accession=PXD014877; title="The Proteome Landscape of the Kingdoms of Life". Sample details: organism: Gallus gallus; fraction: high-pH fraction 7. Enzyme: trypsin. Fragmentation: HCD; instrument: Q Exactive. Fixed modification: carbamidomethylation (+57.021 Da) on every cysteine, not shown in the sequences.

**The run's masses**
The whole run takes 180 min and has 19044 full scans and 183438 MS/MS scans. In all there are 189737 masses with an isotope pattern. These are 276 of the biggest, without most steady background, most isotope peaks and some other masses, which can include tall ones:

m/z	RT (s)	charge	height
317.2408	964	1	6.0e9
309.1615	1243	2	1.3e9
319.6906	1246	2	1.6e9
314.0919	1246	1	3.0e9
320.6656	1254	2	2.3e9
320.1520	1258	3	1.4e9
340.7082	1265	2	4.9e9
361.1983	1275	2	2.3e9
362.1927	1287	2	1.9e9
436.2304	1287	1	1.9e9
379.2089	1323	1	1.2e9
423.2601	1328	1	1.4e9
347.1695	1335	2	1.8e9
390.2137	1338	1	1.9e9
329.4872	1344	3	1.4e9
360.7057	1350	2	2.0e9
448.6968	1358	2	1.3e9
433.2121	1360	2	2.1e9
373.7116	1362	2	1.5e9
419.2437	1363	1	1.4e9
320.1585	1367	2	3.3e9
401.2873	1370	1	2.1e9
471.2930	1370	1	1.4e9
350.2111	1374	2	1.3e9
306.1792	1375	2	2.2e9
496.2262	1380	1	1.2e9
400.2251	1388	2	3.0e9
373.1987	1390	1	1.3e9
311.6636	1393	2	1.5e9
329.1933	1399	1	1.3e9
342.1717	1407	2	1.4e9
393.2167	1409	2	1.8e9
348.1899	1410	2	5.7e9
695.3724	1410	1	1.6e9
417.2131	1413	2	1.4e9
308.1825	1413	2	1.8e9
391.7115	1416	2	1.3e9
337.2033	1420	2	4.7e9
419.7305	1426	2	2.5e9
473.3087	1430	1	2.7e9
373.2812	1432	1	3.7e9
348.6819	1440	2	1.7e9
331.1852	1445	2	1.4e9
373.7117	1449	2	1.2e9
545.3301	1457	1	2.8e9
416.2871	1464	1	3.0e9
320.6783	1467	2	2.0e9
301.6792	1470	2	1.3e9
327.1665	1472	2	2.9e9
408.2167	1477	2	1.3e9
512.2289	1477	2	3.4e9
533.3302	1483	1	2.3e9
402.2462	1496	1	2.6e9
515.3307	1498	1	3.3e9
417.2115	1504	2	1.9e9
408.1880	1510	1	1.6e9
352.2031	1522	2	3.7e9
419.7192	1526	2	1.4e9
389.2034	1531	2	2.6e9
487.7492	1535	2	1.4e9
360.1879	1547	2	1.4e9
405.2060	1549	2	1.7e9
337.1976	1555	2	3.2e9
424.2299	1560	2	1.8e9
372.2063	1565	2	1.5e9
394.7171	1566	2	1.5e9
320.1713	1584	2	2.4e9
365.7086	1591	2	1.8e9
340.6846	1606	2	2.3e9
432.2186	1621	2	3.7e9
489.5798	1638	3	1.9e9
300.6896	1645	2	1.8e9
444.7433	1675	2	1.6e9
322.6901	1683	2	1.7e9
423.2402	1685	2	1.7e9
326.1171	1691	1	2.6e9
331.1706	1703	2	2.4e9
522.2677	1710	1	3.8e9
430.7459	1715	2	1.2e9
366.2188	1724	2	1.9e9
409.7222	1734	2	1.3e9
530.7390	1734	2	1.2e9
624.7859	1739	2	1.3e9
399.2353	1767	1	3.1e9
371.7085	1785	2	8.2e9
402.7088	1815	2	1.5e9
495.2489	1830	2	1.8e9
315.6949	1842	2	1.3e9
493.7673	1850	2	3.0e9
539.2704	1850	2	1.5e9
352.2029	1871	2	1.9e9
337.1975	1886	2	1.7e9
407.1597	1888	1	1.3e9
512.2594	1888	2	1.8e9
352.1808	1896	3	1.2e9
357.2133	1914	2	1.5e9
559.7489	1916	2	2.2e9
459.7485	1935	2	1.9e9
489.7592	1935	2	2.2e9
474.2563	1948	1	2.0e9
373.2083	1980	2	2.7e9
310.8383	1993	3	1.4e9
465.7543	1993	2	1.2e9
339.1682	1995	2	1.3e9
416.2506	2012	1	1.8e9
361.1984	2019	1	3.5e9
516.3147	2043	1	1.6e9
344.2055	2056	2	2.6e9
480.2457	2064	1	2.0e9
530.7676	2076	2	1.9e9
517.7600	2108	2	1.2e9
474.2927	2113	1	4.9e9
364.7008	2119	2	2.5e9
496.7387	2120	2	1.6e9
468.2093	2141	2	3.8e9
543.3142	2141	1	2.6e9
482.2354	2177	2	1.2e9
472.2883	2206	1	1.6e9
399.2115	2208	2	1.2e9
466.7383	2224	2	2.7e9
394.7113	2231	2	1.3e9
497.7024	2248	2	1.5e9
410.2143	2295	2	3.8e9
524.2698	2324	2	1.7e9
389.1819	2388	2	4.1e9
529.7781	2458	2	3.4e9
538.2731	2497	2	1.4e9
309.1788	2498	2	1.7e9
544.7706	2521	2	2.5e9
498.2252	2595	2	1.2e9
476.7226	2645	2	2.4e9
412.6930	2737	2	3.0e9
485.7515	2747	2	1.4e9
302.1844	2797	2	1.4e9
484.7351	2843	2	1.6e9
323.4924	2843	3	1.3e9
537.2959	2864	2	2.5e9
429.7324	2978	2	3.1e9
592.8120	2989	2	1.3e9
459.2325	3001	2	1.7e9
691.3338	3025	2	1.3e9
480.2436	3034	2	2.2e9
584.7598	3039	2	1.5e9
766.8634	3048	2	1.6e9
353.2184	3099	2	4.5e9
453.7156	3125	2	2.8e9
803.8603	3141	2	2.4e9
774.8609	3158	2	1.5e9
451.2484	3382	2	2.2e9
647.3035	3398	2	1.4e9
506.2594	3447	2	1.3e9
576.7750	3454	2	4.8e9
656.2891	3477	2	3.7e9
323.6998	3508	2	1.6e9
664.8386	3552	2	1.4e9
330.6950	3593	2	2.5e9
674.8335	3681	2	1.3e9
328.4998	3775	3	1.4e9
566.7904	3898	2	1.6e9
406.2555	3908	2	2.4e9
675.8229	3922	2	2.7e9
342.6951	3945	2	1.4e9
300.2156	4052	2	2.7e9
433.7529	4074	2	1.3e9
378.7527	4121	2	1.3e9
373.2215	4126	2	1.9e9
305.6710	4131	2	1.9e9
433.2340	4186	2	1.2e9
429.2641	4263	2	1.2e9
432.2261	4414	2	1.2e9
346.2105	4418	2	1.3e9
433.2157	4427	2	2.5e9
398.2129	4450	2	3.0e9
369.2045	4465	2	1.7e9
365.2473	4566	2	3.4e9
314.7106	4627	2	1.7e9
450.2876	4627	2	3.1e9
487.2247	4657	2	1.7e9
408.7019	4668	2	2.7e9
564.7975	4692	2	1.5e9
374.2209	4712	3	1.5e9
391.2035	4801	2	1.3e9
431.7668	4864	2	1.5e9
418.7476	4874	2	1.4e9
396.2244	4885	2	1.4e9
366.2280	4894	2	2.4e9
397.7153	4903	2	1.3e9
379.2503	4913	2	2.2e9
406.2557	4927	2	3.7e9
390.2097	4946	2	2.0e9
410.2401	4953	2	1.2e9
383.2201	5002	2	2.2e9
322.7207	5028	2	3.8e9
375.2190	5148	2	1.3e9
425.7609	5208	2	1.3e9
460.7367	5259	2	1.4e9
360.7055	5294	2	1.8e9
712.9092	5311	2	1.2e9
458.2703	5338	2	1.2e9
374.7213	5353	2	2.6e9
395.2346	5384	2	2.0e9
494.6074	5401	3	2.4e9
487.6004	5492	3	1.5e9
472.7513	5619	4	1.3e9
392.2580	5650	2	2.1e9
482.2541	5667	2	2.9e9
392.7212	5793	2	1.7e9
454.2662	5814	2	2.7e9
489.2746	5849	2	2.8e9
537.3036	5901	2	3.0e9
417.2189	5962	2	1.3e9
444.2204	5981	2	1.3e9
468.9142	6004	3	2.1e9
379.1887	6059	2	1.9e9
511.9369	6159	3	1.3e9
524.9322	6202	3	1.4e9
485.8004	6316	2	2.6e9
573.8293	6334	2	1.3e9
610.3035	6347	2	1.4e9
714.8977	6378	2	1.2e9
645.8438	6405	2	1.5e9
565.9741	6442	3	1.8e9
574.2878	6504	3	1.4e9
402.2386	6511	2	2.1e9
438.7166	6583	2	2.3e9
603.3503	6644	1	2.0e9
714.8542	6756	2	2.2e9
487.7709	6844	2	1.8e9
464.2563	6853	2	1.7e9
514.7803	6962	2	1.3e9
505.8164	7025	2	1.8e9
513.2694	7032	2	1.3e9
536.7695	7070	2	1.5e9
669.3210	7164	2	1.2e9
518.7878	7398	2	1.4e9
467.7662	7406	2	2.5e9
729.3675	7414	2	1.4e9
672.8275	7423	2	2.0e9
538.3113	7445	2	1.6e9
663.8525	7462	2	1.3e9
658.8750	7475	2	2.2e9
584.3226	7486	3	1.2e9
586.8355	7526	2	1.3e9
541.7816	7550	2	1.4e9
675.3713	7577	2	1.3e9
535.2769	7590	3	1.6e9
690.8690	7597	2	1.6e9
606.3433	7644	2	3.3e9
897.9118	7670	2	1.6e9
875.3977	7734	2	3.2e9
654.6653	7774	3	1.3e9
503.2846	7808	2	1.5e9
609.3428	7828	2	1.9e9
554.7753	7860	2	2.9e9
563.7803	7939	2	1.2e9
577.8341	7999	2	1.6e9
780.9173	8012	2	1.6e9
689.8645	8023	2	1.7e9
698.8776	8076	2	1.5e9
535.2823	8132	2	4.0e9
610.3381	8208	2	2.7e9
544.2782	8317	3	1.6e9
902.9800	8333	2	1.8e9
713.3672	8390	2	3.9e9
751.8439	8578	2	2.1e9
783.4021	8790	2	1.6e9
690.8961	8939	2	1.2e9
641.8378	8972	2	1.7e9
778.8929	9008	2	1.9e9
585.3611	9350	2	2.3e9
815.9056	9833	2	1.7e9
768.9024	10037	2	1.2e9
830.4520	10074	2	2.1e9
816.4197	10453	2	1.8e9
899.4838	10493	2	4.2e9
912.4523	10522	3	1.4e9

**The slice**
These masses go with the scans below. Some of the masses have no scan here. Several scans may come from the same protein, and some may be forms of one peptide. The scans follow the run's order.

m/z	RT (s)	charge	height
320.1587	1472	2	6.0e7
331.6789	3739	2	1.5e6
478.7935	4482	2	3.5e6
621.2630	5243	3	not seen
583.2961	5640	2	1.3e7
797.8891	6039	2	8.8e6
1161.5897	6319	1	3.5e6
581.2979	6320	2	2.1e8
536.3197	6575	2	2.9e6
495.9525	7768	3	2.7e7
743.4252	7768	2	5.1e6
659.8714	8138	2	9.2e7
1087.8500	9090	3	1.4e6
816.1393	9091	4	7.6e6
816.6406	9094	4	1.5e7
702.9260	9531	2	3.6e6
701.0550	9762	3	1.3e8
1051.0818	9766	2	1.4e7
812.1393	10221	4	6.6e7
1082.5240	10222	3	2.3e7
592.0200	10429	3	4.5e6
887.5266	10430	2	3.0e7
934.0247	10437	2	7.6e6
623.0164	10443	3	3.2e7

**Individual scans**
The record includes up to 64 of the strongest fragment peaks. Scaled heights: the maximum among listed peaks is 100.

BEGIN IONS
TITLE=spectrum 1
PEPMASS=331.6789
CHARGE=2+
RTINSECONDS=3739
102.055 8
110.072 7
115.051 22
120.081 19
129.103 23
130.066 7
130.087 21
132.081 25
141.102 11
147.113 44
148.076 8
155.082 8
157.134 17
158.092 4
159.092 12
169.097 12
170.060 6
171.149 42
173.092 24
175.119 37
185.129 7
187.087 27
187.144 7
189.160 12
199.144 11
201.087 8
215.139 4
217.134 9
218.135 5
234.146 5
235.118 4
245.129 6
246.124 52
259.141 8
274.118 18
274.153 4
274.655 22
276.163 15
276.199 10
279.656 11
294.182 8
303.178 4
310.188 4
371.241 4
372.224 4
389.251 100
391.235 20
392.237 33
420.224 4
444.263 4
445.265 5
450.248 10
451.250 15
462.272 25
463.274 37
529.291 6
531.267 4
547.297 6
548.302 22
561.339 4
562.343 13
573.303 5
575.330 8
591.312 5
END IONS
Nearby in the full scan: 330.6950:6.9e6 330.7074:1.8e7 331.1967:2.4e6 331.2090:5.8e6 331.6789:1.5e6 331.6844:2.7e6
Potential peptides: no reliable match

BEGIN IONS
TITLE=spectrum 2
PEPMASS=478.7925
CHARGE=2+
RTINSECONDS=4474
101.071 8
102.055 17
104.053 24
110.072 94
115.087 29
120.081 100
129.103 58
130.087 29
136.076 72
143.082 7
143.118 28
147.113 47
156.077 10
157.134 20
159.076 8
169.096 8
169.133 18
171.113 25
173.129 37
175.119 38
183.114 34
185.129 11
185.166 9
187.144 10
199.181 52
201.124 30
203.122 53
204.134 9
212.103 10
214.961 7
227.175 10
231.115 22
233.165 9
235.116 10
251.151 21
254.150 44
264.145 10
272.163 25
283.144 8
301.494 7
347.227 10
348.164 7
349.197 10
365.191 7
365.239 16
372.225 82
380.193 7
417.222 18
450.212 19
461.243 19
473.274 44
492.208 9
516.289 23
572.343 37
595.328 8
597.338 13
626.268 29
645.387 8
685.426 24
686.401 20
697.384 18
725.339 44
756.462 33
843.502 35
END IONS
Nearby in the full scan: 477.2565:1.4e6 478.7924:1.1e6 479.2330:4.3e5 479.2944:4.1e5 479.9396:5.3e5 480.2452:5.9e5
Potential peptides:
#1 LSALVTPAGK, confident
Fragment matches: y4 at 372.225, y1-H2O at 129.103, y1 at 147.113, b3-H2O at 254.150, y5 at 473.274, a2 at 173.129, y6 at 572.343, y9 at 843.502, b2-H2O at 183.114, y8 at 756.462, b2 at 201.124, y1-NH3 at 130.087, b3 at 272.163, y7 at 685.426, y2 at 204.134

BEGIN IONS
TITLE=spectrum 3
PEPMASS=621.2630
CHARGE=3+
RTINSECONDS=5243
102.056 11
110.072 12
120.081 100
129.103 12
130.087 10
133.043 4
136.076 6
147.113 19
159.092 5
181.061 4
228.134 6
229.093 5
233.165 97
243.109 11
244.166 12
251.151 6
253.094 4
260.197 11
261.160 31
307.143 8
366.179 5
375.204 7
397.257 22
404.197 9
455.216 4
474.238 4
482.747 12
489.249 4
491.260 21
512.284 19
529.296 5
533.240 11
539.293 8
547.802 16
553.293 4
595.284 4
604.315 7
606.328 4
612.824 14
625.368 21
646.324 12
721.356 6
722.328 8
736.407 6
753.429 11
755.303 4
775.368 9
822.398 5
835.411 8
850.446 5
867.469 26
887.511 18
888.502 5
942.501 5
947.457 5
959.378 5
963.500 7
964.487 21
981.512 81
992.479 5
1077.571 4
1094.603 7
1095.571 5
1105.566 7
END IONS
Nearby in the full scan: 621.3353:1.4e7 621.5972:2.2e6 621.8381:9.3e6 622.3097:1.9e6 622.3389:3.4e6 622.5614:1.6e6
Potential peptides: unidentified
A peptide near this m/z would explain some peaks: FLNNQLDHLK (2+), giving y1 at 147.113, y2 at 260.197, b2 at 261.160, b3 at 375.204, y3 at 397.257, b4 at 489.249, y4 at 512.284, y5 at 625.368, y6 at 753.429, y7 at 867.469, y8 at 981.512

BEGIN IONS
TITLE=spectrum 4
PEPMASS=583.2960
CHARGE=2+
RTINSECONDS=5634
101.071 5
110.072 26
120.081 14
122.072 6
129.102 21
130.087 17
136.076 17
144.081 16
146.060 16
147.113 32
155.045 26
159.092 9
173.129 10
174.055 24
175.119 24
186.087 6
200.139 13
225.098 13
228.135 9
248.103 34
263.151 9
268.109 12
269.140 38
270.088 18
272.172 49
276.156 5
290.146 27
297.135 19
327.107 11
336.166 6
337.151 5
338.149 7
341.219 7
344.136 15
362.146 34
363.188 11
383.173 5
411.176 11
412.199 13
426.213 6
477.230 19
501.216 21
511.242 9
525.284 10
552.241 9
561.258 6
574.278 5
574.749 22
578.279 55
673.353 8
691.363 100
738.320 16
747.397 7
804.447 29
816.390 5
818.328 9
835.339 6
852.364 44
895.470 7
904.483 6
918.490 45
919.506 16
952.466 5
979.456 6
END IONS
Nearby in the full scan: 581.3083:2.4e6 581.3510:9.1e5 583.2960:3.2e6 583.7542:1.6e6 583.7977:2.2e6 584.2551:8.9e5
Potential peptides:
#1 GW[+3.9949]NILTNSEK, probable
Fragment matches: y6 at 691.363, y5 at 578.279, y8 at 918.490, b3 at 362.146, b2 at 248.103, y1 at 147.113, y7 at 804.447, y1-H2O at 129.102, y4 at 477.230, y1-NH3 at 130.087, b3-H2O at 344.136, y3 at 363.188, immonium W at 159.092, y6-H2O at 673.353, internal-NIL at 341.219, y5-NH3 at 561.258, y2 at 276.156

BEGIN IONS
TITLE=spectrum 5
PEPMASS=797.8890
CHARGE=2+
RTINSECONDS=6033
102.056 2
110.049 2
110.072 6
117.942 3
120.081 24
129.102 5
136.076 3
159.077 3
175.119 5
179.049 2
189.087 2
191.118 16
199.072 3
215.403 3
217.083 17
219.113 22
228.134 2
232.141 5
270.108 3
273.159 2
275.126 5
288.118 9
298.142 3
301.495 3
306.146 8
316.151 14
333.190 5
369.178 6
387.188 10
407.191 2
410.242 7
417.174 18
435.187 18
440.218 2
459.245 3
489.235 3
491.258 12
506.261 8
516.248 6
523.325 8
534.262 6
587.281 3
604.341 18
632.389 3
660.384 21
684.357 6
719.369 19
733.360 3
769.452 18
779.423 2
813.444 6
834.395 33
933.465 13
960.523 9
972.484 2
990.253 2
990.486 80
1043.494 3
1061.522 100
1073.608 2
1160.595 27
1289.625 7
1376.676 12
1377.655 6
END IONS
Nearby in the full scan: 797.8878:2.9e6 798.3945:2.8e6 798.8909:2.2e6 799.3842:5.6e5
Potential peptides:
#1 FASEVAGVDDLGTTGR, confident
Fragment matches: y11 at 1061.522, y10 at 990.486, y8 at 834.395, y12 at 1160.595, immonium F at 120.081, b2 at 219.113, y7 at 719.369, y6 at 604.341, b4-H2O at 417.174, b4 at 435.187, internal-SE at 217.083, a2 at 191.118, internal-SEV at 316.151, y9 at 933.465, y14 at 1376.676, y5 at 491.258, internal-ASEV at 387.188, internal-ASE at 288.118, b3 at 306.146, a5 at 506.261, y13 at 1289.625, b5-H2O at 516.248, b5 at 534.262, y1 at 175.119, y3 at 333.190, y2 at 232.141, internal-SEV-H2O at 298.142, internal-SE-H2O at 199.072, b6-H2O at 587.281, internal-AS at 159.077, internal-ASE-H2O at 270.108, a4 at 407.191, immonium E at 102.056, y10-H2O at 972.484, internal-SE-CO at 189.087, internal-VAG at 228.134

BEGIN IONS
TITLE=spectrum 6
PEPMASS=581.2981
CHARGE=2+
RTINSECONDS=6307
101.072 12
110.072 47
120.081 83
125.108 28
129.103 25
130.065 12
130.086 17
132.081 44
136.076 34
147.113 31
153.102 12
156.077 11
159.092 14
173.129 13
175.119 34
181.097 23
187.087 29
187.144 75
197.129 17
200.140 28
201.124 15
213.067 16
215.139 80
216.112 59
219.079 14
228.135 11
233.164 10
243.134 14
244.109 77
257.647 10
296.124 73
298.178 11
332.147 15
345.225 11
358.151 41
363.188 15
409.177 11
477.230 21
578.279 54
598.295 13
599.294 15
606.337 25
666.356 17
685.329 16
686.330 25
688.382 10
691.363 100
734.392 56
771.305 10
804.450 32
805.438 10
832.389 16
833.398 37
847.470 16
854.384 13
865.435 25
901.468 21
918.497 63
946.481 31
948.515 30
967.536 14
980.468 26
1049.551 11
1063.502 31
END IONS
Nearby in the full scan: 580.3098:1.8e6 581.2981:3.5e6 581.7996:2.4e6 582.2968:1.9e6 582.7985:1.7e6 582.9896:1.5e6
Compared with scan 4, the neutral mass is about 4.00 Da lighter. The peaks in common include that scan's y1, y3, y4, y5, y6, y7 and y8. Moved by the same mass: that scan's b2 to 244.109, b3 to 358.151.
Potential peptides:
#1 GWNILTNSEK, confident
Fragment matches: y6 at 691.363, b2 at 244.109, y8 at 918.497, a2 at 216.112, y5 at 578.279, b3 at 358.151, y7 at 804.450, y1 at 147.113, y1-H2O at 129.103, y8-NH3 at 901.468, y4 at 477.230, y1-NH3 at 130.086, y3 at 363.188, immonium W at 159.092

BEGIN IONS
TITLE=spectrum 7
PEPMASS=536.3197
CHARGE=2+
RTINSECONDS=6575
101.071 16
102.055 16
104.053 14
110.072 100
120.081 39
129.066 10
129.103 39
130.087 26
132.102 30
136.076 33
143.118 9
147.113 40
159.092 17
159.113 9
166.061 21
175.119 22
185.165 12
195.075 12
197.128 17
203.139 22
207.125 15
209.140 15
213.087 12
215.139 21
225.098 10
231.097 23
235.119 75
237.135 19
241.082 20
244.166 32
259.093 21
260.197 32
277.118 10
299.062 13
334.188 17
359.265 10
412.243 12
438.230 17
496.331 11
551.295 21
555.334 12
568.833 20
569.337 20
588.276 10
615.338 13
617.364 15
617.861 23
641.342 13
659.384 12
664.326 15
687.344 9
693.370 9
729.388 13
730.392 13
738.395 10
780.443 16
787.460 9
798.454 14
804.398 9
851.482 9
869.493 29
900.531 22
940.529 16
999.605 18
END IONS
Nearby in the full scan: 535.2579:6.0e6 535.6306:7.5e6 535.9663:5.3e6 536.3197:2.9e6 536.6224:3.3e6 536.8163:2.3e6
Potential peptides:
#1 KPMVVVGSAAL, possible
Fragment matches: y1 at 132.102, b9 at 869.493, y2 at 203.139, b10 at 940.529, b8-H2O at 780.443, immonium M at 104.053, b8 at 798.454, b5 at 555.334, b9-H2O at 851.482

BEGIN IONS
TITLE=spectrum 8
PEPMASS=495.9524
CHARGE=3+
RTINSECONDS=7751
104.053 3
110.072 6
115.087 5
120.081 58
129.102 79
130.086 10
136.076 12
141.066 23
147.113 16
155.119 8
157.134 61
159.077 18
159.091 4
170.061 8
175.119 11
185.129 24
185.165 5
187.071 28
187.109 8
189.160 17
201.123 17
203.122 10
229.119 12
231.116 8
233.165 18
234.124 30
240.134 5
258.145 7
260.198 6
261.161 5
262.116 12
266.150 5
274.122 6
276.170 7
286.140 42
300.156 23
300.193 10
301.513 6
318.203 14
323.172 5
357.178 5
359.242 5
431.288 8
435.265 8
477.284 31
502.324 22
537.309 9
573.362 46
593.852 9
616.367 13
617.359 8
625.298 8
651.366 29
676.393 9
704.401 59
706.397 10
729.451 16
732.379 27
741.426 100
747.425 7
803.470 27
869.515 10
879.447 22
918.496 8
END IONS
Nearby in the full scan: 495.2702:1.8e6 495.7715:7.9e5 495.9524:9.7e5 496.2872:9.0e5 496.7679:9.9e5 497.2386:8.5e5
Potential peptides:
#1 ALDLGFKPGVEAIR, confident
Fragment matches: y7 at 741.426, a2 at 157.134, immonium F at 120.081, internal-DLG at 286.140, y12 2+ at 651.366, b2 at 185.129, b3 at 300.156, y1 at 175.119, y8 at 869.515, y11 2+ at 593.852, y10 2+ at 537.309, y8 2+ at 435.265, internal-GVEA at 357.178, y3 at 359.242

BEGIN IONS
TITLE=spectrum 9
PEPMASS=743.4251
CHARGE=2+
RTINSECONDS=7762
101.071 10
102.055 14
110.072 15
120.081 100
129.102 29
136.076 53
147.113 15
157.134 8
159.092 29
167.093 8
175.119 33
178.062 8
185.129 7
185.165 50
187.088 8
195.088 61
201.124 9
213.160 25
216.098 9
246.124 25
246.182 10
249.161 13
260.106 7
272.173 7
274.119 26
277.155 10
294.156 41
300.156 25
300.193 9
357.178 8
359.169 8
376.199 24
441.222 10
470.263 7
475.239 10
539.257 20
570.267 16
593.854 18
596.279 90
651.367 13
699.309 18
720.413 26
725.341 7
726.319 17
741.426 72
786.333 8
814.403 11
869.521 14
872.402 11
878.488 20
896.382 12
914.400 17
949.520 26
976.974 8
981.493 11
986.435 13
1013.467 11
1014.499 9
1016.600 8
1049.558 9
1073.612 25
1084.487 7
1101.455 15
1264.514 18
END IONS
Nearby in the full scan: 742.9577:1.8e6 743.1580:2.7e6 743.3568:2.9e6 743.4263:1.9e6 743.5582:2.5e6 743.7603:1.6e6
The same neutral mass as scan 8, at another charge and at about the same time. Recurring here: that scan's b2, b3, y1, y7, y8, y11 2+ and y12 2+.
Potential peptides:
#1 ALDLGFKPGVEAIR, confident
Fragment matches: immonium F at 120.081, y7 at 741.426, y1 at 175.119, y10 at 1073.612, b3 at 300.156, y11 2+ at 593.854, immonium E at 102.055, y8 at 869.521, y12 2+ at 651.367, a2 at 157.134, internal-GVEA at 357.178, y9 at 1016.600, b5 at 470.263, b2 at 185.129

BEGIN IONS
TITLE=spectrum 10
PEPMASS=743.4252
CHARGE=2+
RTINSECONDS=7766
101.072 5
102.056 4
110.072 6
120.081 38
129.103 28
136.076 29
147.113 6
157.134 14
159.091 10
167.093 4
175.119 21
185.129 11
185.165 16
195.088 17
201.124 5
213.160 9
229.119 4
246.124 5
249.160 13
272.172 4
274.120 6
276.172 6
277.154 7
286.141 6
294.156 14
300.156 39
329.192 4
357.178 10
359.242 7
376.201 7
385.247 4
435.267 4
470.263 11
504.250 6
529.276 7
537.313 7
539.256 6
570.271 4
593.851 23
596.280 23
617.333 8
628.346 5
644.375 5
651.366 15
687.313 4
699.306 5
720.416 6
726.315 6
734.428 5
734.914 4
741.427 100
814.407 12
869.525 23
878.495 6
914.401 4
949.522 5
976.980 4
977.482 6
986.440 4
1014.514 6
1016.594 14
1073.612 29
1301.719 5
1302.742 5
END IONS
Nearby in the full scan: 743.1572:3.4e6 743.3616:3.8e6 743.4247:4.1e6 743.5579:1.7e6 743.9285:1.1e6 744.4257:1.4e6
Same precursor as scan 9 and at about the same time. Shared peaks include that scan's b5, y1, y7, y8, y9, y10, y11 2+ and y12 2+.
Potential peptides:
#1 ALDLGFKPGVEAIR, confident
Fragment matches: y7 at 741.427, b3 at 300.156, immonium F at 120.081, y10 at 1073.612, y11 2+ at 593.851, y8 at 869.525, y1 at 175.119, y12 2+ at 651.366, a2 at 157.134, y9 at 1016.594, b5 at 470.263, b2 at 185.129, internal-GVEA at 357.178, b6 at 617.333, y3 at 359.242, y10 2+ at 537.313, internal-DLG at 286.141, internal-FK at 276.172, internal-LD-CO at 201.124, precursor-H2O 2+ at 734.428, y6 at 644.375, y12 at 1301.719, immonium E at 102.056, y8 2+ at 435.267, internal-LD at 229.119, precursor-NH3 2+ at 734.914

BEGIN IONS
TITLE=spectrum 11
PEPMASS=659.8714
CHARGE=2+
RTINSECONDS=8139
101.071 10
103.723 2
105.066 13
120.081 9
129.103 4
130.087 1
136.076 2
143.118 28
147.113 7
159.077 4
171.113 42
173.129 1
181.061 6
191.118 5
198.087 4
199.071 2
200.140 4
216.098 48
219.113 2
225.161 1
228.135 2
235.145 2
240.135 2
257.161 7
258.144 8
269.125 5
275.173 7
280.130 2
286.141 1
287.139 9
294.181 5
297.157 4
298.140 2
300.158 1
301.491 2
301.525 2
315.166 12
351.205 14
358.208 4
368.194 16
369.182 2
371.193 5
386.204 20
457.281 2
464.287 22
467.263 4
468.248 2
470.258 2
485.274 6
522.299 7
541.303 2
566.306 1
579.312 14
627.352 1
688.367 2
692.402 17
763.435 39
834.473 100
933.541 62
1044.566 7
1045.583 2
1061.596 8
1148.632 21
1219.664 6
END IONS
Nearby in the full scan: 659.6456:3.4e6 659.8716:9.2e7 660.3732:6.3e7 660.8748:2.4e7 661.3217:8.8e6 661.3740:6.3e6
Potential peptides:
#1 VASQVAALDLGFK, confident
Fragment matches: y8 at 834.473, y9 at 933.541, internal-SQ at 216.098, b2 at 171.113, y7 at 763.435, a2 at 143.118, y4 at 464.287, y11 at 1148.632, b4 at 386.204, y6 at 692.402, b4-H2O at 368.194, y5 at 579.312, y3 at 351.205, internal-SQV at 315.166, immonium Q at 101.071, immonium F at 120.081, y10 at 1061.596, b3 at 258.144, y10-H2O 2+ at 522.299, y10-NH3 at 1044.566, y1 at 147.113, b5 at 485.274, y12 at 1219.664, y2 at 294.181, internal-AALD at 371.193, internal-SQV-H2O at 297.157, internal-SQ-H2O at 198.087, a4 at 358.208, internal-AS at 159.077, y1-H2O at 129.103, internal-QV-CO at 200.140, b5-H2O at 467.263, b3-H2O at 240.135, b5-NH3 at 468.248, internal-QV at 228.135, b4-NH3 at 369.182, b7 at 627.352, internal-DLG at 286.141, y11-NH3 2+ at 566.306, y1-NH3 at 130.087, internal-ALD at 300.158

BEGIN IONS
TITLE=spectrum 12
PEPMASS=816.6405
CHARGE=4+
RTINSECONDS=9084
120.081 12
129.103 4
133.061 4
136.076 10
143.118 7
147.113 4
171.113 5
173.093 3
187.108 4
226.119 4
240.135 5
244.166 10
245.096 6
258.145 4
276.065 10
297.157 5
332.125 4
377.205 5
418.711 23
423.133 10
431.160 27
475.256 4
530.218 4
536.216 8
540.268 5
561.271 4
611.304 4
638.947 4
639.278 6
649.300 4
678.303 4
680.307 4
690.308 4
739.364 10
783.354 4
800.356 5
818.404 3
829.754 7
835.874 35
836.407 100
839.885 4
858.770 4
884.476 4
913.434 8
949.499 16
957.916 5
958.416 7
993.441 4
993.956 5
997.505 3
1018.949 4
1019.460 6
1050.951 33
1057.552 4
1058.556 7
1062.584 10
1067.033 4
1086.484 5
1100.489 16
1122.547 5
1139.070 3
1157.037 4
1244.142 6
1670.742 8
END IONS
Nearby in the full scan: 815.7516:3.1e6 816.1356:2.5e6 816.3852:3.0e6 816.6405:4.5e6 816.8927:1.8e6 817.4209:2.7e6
Potential peptides:
#1 DCFIIYQGHHGDVGAPM[+15.9949]ADVILPGAAYTEK picked at isotope +2, confident
Fragment matches: y8 at 836.407, b15 2+ at 835.874, b19 2+ at 1050.951, internal-PM[+15.9949]AD at 431.160, y8 2+ at 418.711, y9 at 949.499, b20 2+ at 1100.489, immonium F at 120.081, b3 at 423.133, y10 at 1062.584, immonium Y at 136.076, y7 at 739.364, b2 at 276.065, b15 at 1670.742, b4 at 536.216, b17 2+ isotope at 958.416, b17 3+ isotope at 639.278, internal-PM[+15.9949] at 245.096, b17 2+ at 957.916, b14 2+ at 800.356, y4 at 540.268, y3 at 377.205, internal-PGAA at 297.157, b18 2+ at 993.441, y2-H2O at 258.145, internal-GAP at 226.119, b17 3+ at 638.947, y1 at 147.113, y9 2+ at 475.256, internal-PGAAYT at 561.271, y1-H2O at 129.103, b5 at 649.300, b21 2+ at 1157.037, y5 at 611.304, y8-H2O at 818.404

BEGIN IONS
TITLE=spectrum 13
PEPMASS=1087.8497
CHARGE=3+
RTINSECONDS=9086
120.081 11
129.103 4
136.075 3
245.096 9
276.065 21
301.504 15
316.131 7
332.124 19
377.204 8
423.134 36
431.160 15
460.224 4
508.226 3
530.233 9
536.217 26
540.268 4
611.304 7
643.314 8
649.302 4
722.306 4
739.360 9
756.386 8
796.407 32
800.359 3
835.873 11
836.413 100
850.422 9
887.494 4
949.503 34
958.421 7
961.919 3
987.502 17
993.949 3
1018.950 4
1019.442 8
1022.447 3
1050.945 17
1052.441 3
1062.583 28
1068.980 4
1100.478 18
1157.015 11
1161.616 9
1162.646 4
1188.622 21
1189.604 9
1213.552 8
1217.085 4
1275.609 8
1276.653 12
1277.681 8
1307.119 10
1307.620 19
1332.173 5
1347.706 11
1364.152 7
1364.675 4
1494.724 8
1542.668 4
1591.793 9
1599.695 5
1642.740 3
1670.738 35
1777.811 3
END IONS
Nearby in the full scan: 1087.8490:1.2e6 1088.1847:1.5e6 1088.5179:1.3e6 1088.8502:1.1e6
Potential peptides:
#1 DCFIIYQGHHGDVGAPM[+15.9949]ADVILPGAAYTEK, confident
Fragment matches: y8 at 836.413, b3 at 423.134, b15 at 1670.738, y9 at 949.503, y15 2+ at 796.407, y10 at 1062.583, b4 at 536.217, b2 at 276.065, y25 2+ isotope at 1307.620, b20 2+ at 1100.478, b19 2+ at 1050.945, internal-PM[+15.9949]AD at 431.160, immonium F at 120.081, b15 2+ at 835.873, b21 2+ at 1157.015, y13 at 1347.706, y25 2+ at 1307.119, internal-PM[+15.9949] at 245.096, y7 at 739.360, y15 at 1591.793, b22 2+ at 1213.552, y3 at 377.204, internal-PM[+15.9949]ADVI at 643.314, y14 at 1494.724, internal-APM[+15.9949] at 316.131, y5 at 611.304, b14 at 1599.695, y1-H2O at 129.103, y24-NH3 2+ at 1217.085, b13 at 1542.668, b12 2+ at 722.306, b5 at 649.302, y4 at 540.268, b14 2+ at 800.359, a15 at 1642.740, immonium Y at 136.075

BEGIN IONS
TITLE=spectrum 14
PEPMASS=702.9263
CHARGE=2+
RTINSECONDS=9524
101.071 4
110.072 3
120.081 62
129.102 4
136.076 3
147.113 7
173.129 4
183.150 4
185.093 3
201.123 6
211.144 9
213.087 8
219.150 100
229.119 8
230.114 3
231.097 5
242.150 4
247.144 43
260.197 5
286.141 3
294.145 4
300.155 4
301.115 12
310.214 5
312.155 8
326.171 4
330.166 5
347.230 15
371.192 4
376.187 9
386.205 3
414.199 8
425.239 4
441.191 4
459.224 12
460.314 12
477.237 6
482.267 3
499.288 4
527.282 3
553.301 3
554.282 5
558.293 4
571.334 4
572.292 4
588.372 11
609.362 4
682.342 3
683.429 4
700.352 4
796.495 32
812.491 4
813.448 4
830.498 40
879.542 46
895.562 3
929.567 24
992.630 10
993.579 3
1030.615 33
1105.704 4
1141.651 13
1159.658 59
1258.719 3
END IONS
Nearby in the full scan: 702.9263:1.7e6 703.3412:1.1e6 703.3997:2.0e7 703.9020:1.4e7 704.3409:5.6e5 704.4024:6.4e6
Potential peptides:
#1 LADPLVPPQLTIK, possible
Fragment matches: y7 at 796.495, y1 at 147.113, y2 at 260.197, immonium Q at 101.071, y1-H2O at 129.102, y10 at 1105.704, b3 at 300.155, b6 at 609.362, y8 at 895.562

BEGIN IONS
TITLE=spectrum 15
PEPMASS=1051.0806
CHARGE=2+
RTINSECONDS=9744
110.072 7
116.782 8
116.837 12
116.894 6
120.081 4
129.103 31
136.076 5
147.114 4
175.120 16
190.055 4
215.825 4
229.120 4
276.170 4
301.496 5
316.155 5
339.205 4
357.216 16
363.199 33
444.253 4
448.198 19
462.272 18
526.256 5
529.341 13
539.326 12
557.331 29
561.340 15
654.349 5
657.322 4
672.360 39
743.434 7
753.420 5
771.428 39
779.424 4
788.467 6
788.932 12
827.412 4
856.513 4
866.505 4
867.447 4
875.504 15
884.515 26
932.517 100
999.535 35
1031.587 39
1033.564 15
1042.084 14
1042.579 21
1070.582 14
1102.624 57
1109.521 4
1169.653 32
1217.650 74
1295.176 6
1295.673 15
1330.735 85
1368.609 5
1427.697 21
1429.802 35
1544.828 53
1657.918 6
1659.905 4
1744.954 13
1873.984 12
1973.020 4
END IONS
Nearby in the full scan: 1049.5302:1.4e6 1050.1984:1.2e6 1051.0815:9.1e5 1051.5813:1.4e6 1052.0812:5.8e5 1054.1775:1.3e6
Potential peptides:
#1 KVESIDVLDAVGSNIVVSTR, confident
Fragment matches: y9 at 932.517, y13 at 1330.735, y12 at 1217.650, y11 at 1102.624, y15 at 1544.828, y10 at 1031.587, b7 at 771.428, b6 at 672.360, y14 at 1429.802, b9 at 999.535, y3 at 363.199, b11 at 1169.653, b5 at 557.331, b8 at 884.515, precursor-NH3 2+ at 1042.579, y4 at 462.272, y1 at 175.120, b3 at 357.216, b13-H2O at 1295.673, y8 at 875.504, y5 at 561.340, b10 at 1070.582, precursor-H2O 2+ at 1042.084, y17 at 1744.954, y18 at 1873.984, b5-H2O at 539.326, a7 at 743.434, y16 at 1657.918, y7 at 788.467, b6-H2O at 654.349, b7-H2O at 753.420, b4 at 444.253, a8 at 856.513, b3-H2O at 339.205, b8-H2O at 866.505, y2 at 276.170, internal-VE at 229.120

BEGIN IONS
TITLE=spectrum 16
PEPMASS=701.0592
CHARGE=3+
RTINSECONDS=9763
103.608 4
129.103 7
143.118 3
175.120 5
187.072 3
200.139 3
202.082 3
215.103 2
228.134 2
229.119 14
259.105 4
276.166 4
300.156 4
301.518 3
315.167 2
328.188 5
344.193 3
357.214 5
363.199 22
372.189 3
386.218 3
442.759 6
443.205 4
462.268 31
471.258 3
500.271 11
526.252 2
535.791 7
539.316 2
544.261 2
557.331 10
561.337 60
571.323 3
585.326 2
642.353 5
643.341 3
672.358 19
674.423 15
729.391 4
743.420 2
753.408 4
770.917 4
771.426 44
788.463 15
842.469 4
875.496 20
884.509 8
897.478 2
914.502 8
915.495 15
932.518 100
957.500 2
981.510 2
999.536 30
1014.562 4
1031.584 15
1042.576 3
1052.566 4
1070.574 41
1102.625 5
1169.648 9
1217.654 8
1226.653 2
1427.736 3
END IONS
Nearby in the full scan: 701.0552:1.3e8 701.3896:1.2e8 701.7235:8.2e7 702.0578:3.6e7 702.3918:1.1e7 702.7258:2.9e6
Same neutral mass as scan 15, at another charge and at about the same time. The peaks in common include that scan's y4, y5, y7, y8, y9, y10, y11 and y12.
Potential peptides:
#1 KVESIDVLDAVGSNIVVSTR, probable
Fragment matches: y9 at 932.518, y5 at 561.337, b7 at 771.426, b10 at 1070.574, y4 at 462.268, b9 at 999.536, y3 at 363.199, y8 at 875.496, b6 at 672.358, y10 at 1031.584, y9-NH3 at 915.495, y6 at 674.423, y7 at 788.463, internal-VE at 229.119, b9 2+ at 500.271, b5 at 557.331, b11 at 1169.648, b8 at 884.509, y9-H2O at 914.502, y12 at 1217.654, b10 2+ at 535.791, b8 2+ at 442.759, b3 at 357.214, y1 at 175.120, internal-IDV at 328.188, y11 at 1102.625, y10-NH3 at 1014.562, y2 at 276.166, b7-H2O at 753.408, b10-H2O at 1052.566, internal-GSN at 259.105, b15 2+ at 770.917, internal-LDA at 300.156, internal-DA at 187.072, b7 2+ at 386.218, a10 at 1042.576, internal-GSNI at 372.189, internal-SN at 202.082, b14 at 1427.736, internal-NI-CO at 200.139, internal-SNI at 315.167, internal-NI at 228.134, b5-H2O at 539.316, b11 2+ at 585.326, internal-DV at 215.103

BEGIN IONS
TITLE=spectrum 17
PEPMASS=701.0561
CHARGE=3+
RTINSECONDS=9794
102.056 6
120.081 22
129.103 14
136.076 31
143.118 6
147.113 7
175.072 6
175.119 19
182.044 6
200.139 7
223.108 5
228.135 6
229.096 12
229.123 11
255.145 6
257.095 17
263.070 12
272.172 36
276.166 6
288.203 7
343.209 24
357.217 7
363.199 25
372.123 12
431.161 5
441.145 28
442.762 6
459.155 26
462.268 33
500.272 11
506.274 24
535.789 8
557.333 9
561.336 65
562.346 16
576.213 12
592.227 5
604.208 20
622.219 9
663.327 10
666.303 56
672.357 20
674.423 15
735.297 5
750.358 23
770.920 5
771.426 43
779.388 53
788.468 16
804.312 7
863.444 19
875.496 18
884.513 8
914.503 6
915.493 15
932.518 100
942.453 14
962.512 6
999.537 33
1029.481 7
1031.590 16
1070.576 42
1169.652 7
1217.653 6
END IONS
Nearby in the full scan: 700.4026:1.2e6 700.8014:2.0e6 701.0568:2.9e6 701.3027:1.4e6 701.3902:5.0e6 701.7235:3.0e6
Same neutral mass as scan 15, in a different charge state. Shared peaks include scan 15's y3, y4, y5, y7, y8, y9, y10 and y12.
Potential peptides:
#1 KVESIDVLDAVGSNIVVSTR, confident
Fragment matches: y9 at 932.518, y5 at 561.336, b7 at 771.426, b10 at 1070.576, b9 at 999.537, y4 at 462.268, y3 at 363.199, b6 at 672.357, y1 at 175.119, y8 at 875.496, y7 at 788.468, y10 at 1031.590, y6 at 674.423, y9-NH3 at 915.493, b9 2+ at 500.272, b5 at 557.333, b8 at 884.513, b10 2+ at 535.789, b11 at 1169.652, internal-NI-CO at 200.139, b3 at 357.217, y12 at 1217.653, immonium E at 102.056, internal-NI at 228.135, y9-H2O at 914.503, y2 at 276.166, b8 2+ at 442.762, b15 2+ at 770.920

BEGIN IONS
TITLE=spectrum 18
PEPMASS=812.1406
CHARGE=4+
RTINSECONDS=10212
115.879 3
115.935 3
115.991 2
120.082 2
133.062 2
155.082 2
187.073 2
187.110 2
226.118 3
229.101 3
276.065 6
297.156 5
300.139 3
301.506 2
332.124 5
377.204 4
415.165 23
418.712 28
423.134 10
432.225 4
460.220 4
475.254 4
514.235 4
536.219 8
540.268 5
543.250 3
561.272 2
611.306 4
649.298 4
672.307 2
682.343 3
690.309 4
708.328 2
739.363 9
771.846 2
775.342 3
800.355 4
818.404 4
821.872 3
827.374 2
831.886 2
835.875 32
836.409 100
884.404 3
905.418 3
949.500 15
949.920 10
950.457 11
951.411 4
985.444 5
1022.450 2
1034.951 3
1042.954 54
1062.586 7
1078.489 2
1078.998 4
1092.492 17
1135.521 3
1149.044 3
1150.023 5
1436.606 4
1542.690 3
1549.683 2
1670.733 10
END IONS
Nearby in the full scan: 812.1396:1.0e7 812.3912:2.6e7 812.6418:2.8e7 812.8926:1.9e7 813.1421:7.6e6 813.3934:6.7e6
Relative to scan 13, the neutral mass is about 15.99 Da lighter. The peaks in common include scan 13's b15 2+, y3, y4, y5, y7, y8, y9 and y10. Shifted by that mass, divided by the ion's charge: scan 13's b19 2+ to 1042.954, b20 2+ to 1092.492.
Potential peptides:
#1 DCFIIYQGHHGDVGAPMADVILPGAAYTEK, confident
Fragment matches: y8 at 836.409, b19 2+ at 1042.954, b15 2+ at 835.875, y8 2+ at 418.712, internal-PMAD at 415.165, b20 2+ at 1092.492, y9 at 949.500, b17 2+ at 949.920, b15 at 1670.733, b3 at 423.134, y7 at 739.363, b4 at 536.219, y10 at 1062.586, b2 at 276.065, y4 at 540.268, b18 2+ at 985.444, internal-PGAA at 297.156, y3 at 377.204, b14 2+ at 800.355, b5 at 649.298, y8-H2O at 818.404, y9 2+ at 475.254, internal-PMADV at 514.235, internal-PGAAY at 460.220, y5 at 611.306, y6 at 682.343, internal-GAP at 226.118, b13 at 1542.690, b16 2+ at 884.404, internal-PM at 229.101, internal-APM at 300.139, internal-PG at 155.082, b13 2+ at 771.846, internal-PGAAYT at 561.272, immonium F at 120.082, internal-AD at 187.073

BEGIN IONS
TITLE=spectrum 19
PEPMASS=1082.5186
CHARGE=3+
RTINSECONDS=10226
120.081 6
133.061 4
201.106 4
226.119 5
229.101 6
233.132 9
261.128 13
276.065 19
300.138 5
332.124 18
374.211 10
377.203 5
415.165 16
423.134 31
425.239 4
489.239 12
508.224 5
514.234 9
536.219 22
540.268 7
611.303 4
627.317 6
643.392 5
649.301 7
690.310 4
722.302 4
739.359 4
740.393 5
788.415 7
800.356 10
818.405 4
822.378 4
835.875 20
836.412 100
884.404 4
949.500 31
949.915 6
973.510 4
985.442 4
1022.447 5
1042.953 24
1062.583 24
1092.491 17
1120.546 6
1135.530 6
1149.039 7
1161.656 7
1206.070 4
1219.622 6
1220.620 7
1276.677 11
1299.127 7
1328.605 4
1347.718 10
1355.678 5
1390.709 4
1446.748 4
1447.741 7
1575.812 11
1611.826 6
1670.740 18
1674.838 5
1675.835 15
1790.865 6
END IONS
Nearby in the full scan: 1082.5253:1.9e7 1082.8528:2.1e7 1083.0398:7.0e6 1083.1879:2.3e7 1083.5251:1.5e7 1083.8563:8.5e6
The same neutral mass as scan 18, in a different charge state and at about the same time. Recurring here: scan 18's b20 2+, y3, y4, y5, y7, y8, y9 and y10.
Potential peptides:
#1 DCFIIYQGHHGDVGAPMADVILPGAAYTEK, confident
Fragment matches: y8 at 836.412, y9 at 949.500, b3 at 423.134, b19 2+ at 1042.953, y10 at 1062.583, b4 at 536.219, b15 2+ at 835.875, b2 at 276.065, b15 at 1670.740, b20 2+ at 1092.491, internal-PMAD at 415.165, y15 at 1575.812, y12 at 1276.677, b14 2+ at 800.356, y13 at 1347.718, internal-PMADV at 514.234, b5 at 649.301, y11 at 1161.656, y25 2+ at 1299.127, b21 2+ at 1149.039, y15 2+ at 788.415, y4 at 540.268, immonium F at 120.081, internal-PMADVI at 627.317, internal-PM at 229.101, b17 2+ at 949.915, internal-APM at 300.138, y3 at 377.203, y26 2+ at 1355.678, internal-GAP at 226.119, a4 at 508.224, y5 at 611.303, b12 2+ at 722.302, internal-PM-CO at 201.106, y7 at 739.359, y8-H2O at 818.405, b18 2+ at 985.442, b16 2+ at 884.404
Looks chimeric with: M[+15.9949]LLDPMGGIVM[+15.9949]TNDGNAILR (2+), giving b2 at 261.128, b3 at 374.211, b4 at 489.239, y6 at 643.392, y9 at 973.510, y10 at 1120.546, y14 at 1446.748, y16 at 1674.838

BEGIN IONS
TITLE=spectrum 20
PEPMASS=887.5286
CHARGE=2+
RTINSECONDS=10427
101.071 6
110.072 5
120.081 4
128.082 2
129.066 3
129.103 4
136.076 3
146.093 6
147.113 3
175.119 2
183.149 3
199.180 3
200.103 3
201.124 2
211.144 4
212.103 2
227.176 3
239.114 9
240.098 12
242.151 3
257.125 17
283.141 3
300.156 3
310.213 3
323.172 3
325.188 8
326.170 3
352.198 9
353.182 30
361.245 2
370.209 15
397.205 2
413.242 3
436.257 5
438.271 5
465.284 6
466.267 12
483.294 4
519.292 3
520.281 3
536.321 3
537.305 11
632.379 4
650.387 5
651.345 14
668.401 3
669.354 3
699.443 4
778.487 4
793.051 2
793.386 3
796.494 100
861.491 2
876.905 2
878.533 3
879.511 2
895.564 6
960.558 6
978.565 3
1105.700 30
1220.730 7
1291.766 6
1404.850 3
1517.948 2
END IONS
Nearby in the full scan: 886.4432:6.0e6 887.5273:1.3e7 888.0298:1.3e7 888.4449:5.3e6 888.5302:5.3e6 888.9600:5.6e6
Potential peptides:
#1 QQLLADPLVPPQLTIK, confident
Fragment matches: y7 at 796.494, b3-NH3 at 353.182, y10 at 1105.700, b2 at 257.125, b3 at 370.209, b6-H2O at 651.345, b2-NH3 at 240.098, b4-NH3 at 466.267, b5-NH3 at 537.305, b3-H2O at 352.198, b2-H2O at 239.114, y11 at 1220.730, y8 at 895.564, b4-H2O at 465.284, a1 at 101.071, y12 at 1291.766, b9-H2O at 960.558, internal-PPQLTI at 650.387, internal-PPQL at 436.257, y7-H2O at 778.487, y6 at 699.443, internal-PL at 211.144, internal-PLVPPQ at 632.379, b4 at 483.294, y1-H2O at 129.103, y1 at 147.113, internal-LAD at 300.156, b6 at 669.354, internal-LL-CO at 199.180, internal-PPQ at 323.172, b5-H2O at 536.321, y13 at 1404.850, internal-PLV at 310.213, internal-LL at 227.176, internal-PL-CO at 183.149, b9 at 978.565, internal-DPL at 326.170, internal-QL at 242.151, internal-LLAD at 413.242, b8-H2O at 861.491, y3 at 361.245, y14 at 1517.948

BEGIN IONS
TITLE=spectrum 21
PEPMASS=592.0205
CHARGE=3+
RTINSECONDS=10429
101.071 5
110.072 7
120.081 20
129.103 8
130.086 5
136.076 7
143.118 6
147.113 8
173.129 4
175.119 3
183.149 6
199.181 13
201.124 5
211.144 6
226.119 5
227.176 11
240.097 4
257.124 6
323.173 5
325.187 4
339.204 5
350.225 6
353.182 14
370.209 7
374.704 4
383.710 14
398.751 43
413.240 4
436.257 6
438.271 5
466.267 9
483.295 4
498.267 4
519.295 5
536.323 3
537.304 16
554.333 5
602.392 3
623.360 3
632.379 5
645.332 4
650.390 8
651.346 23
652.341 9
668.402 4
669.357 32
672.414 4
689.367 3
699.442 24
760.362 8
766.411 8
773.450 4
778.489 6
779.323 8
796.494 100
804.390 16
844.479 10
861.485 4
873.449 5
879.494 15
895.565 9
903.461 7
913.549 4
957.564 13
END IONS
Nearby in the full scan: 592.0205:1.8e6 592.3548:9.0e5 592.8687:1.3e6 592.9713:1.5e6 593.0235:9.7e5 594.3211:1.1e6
The same neutral mass as scan 20, at another charge and at about the same time. Shared peaks include scan 20's b2, b3, b4, b6, y1, y6, y7 and y8.
Potential peptides:
#1 QQLLADPLVPPQLTIK, confident
Fragment matches: y7 at 796.494, y7 2+ at 398.751, b6 at 669.357, y6 at 699.442, b6-H2O at 651.346, b5-NH3 at 537.304, b8 at 879.494, b3-NH3 at 353.182, internal-LL-CO at 199.181, internal-LL at 227.176, b4-NH3 at 466.267, y8 at 895.565, b7 at 766.411, internal-PPQLTI at 650.390, y1 at 147.113, y1-H2O at 129.103, b3 at 370.209, y6 2+ at 350.225, internal-PL-CO at 183.149, b2 at 257.124, internal-PL at 211.144, y7-H2O at 778.489, internal-PPQL at 436.257, internal-PLVPPQ at 632.379, a1 at 101.071, b5 at 554.333, internal-PPQ at 323.173, internal-PQ at 226.119, internal-PQL at 339.204, y1-NH3 at 130.086, b8-H2O at 861.485, b4 at 483.295, b2-NH3 at 240.097, internal-LLAD at 413.240, y5 at 602.392, b5-H2O at 536.323

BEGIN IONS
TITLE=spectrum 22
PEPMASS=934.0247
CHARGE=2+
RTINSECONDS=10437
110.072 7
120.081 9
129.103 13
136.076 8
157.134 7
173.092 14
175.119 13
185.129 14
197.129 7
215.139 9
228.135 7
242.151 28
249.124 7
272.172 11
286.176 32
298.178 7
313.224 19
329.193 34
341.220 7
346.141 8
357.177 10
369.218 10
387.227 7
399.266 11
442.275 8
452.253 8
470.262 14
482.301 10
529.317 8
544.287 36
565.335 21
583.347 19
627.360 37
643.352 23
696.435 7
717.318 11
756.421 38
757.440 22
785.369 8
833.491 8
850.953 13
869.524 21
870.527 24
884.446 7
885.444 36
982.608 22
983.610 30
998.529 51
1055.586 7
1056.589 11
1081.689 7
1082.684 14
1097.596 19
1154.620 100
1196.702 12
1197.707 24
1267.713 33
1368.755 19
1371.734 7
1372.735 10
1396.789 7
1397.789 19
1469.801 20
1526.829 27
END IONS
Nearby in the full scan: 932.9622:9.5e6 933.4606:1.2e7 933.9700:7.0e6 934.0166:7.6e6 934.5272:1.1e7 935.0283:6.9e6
Potential peptides:
#1 IAGVEEADVLLLVGTNPR picked at isotope +1, probable
#2 IAGVEEADVILLVGTNPR picked at isotope +1, unlikely
I/L variants: identical fragment masses.
Fragment matches (best match): b9 isotope at 885.444, y5 at 544.287, y9 isotope at 983.610, b3 at 242.151, y8 isotope at 870.527, y11 isotope at 1197.707, y6 at 643.352, y9 at 982.608, y8 at 869.524, y13 isotope at 1397.789, a4 at 313.224, b5 at 470.262, b2 at 185.129, y1 at 175.119, y11 at 1196.702, y2 at 272.172, internal-AGVE at 357.177, b5-H2O at 452.253, b8 at 785.369, y13 at 1396.789, b9 at 884.446, b4 at 341.220, a2 at 157.134, internal-AGV at 228.135

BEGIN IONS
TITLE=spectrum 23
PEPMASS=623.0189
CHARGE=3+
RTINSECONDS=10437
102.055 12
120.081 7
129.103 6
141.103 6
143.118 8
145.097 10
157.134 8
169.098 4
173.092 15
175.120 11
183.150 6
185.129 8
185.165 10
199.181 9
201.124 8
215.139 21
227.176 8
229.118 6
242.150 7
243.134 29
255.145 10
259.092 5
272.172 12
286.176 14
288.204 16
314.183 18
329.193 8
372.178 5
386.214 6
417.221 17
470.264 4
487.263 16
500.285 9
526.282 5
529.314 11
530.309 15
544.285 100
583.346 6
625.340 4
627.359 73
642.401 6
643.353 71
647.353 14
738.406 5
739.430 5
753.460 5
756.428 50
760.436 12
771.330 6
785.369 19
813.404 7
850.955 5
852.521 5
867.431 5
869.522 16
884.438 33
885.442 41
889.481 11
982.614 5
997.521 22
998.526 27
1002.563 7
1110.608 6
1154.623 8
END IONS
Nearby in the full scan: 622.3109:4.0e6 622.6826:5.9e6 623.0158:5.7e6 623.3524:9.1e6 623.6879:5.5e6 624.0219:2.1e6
Potential peptides:
#1 IAGVEEADVLLLVGTNPR picked at isotope +1, probable
#2 IAGVEEADVILLVGTNPR picked at isotope +1, unlikely
I/L variants: identical fragment masses.
Fragment matches (best match): y5 at 544.285, y6 at 643.353, b9 isotope at 885.442, b9 at 884.438, b10 isotope at 998.526, b10 at 997.521, b8 at 785.369, y4 at 487.263, y8 at 869.522, y2 at 272.172, immonium E at 102.055, y1 at 175.120, y2-NH3 at 255.145, internal-LL-CO at 199.181, b2 at 185.129, a2 at 157.134, internal-LL at 227.176, internal-VE-CO at 201.124, b3 at 242.150, y3 at 386.214, b11 at 1110.608, internal-VE at 229.118, internal-EE at 259.092, y9 at 982.614, b5 at 470.264, y6-H2O at 625.340

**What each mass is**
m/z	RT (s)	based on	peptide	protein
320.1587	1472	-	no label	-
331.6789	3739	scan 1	no label	-
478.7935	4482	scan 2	LSALVTPAGK	LAMP5
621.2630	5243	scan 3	no label	-
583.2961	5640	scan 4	GW[+3.9949]NILTNSEK	NDUFS1
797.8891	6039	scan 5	FASEVAGVDDLGTTGR	NDUFS1
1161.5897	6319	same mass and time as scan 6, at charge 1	GWNILTNSEK	NDUFS1
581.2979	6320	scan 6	GWNILTNSEK	NDUFS1
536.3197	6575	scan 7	KPMVVVGSAAL (uncertain)	NDUFS1, if the peptide is right
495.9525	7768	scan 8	ALDLGFKPGVEAIR	NDUFS1
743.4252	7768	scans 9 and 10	ALDLGFKPGVEAIR	NDUFS1
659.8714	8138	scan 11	VASQVAALDLGFK	NDUFS1
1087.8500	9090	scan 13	DCFIIYQGHHGDVGAPM[+15.9949]ADVILPGAAYTEK	NDUFS1
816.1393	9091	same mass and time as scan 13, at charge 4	DCFIIYQGHHGDVGAPM[+15.9949]ADVILPGAAYTEK	NDUFS1
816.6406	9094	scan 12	DCFIIYQGHHGDVGAPM[+15.9949]ADVILPGAAYTEK picked at isotope +2	NDUFS1
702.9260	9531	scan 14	LADPLVPPQLTIK (only a guess)	NDUFS1, if the peptide is right
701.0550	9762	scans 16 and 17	KVESIDVLDAVGSNIVVSTR	NDUFS1
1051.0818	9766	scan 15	KVESIDVLDAVGSNIVVSTR	NDUFS1
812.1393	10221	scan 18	DCFIIYQGHHGDVGAPMADVILPGAAYTEK	NDUFS1
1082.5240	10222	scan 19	DCFIIYQGHHGDVGAPMADVILPGAAYTEK	NDUFS1
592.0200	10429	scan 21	QQLLADPLVPPQLTIK	NDUFS1
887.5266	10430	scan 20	QQLLADPLVPPQLTIK	NDUFS1
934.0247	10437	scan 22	IAGVEEADVLLLVGTNPR picked at isotope +1	NDUFS1
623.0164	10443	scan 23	IAGVEEADVLLLVGTNPR picked at isotope +1	NDUFS1

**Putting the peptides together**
- Scans 4, 5, 6, 8, 9, 10, 11, 12, 13, 15, 16, 17, 18, 19, 20, 21, 22 and 23: 8 peptides of NADH-ubiquinone oxidoreductase 75 kDa subunit, mitochondrial (NDUFS1, A0A8V1AA37). These scans cover residues 157-166, 243-258, 305-324, 449-466, 577-596, 621-650 and 735-750 of its 785 residues. Scans 7 and 14 may belong here too.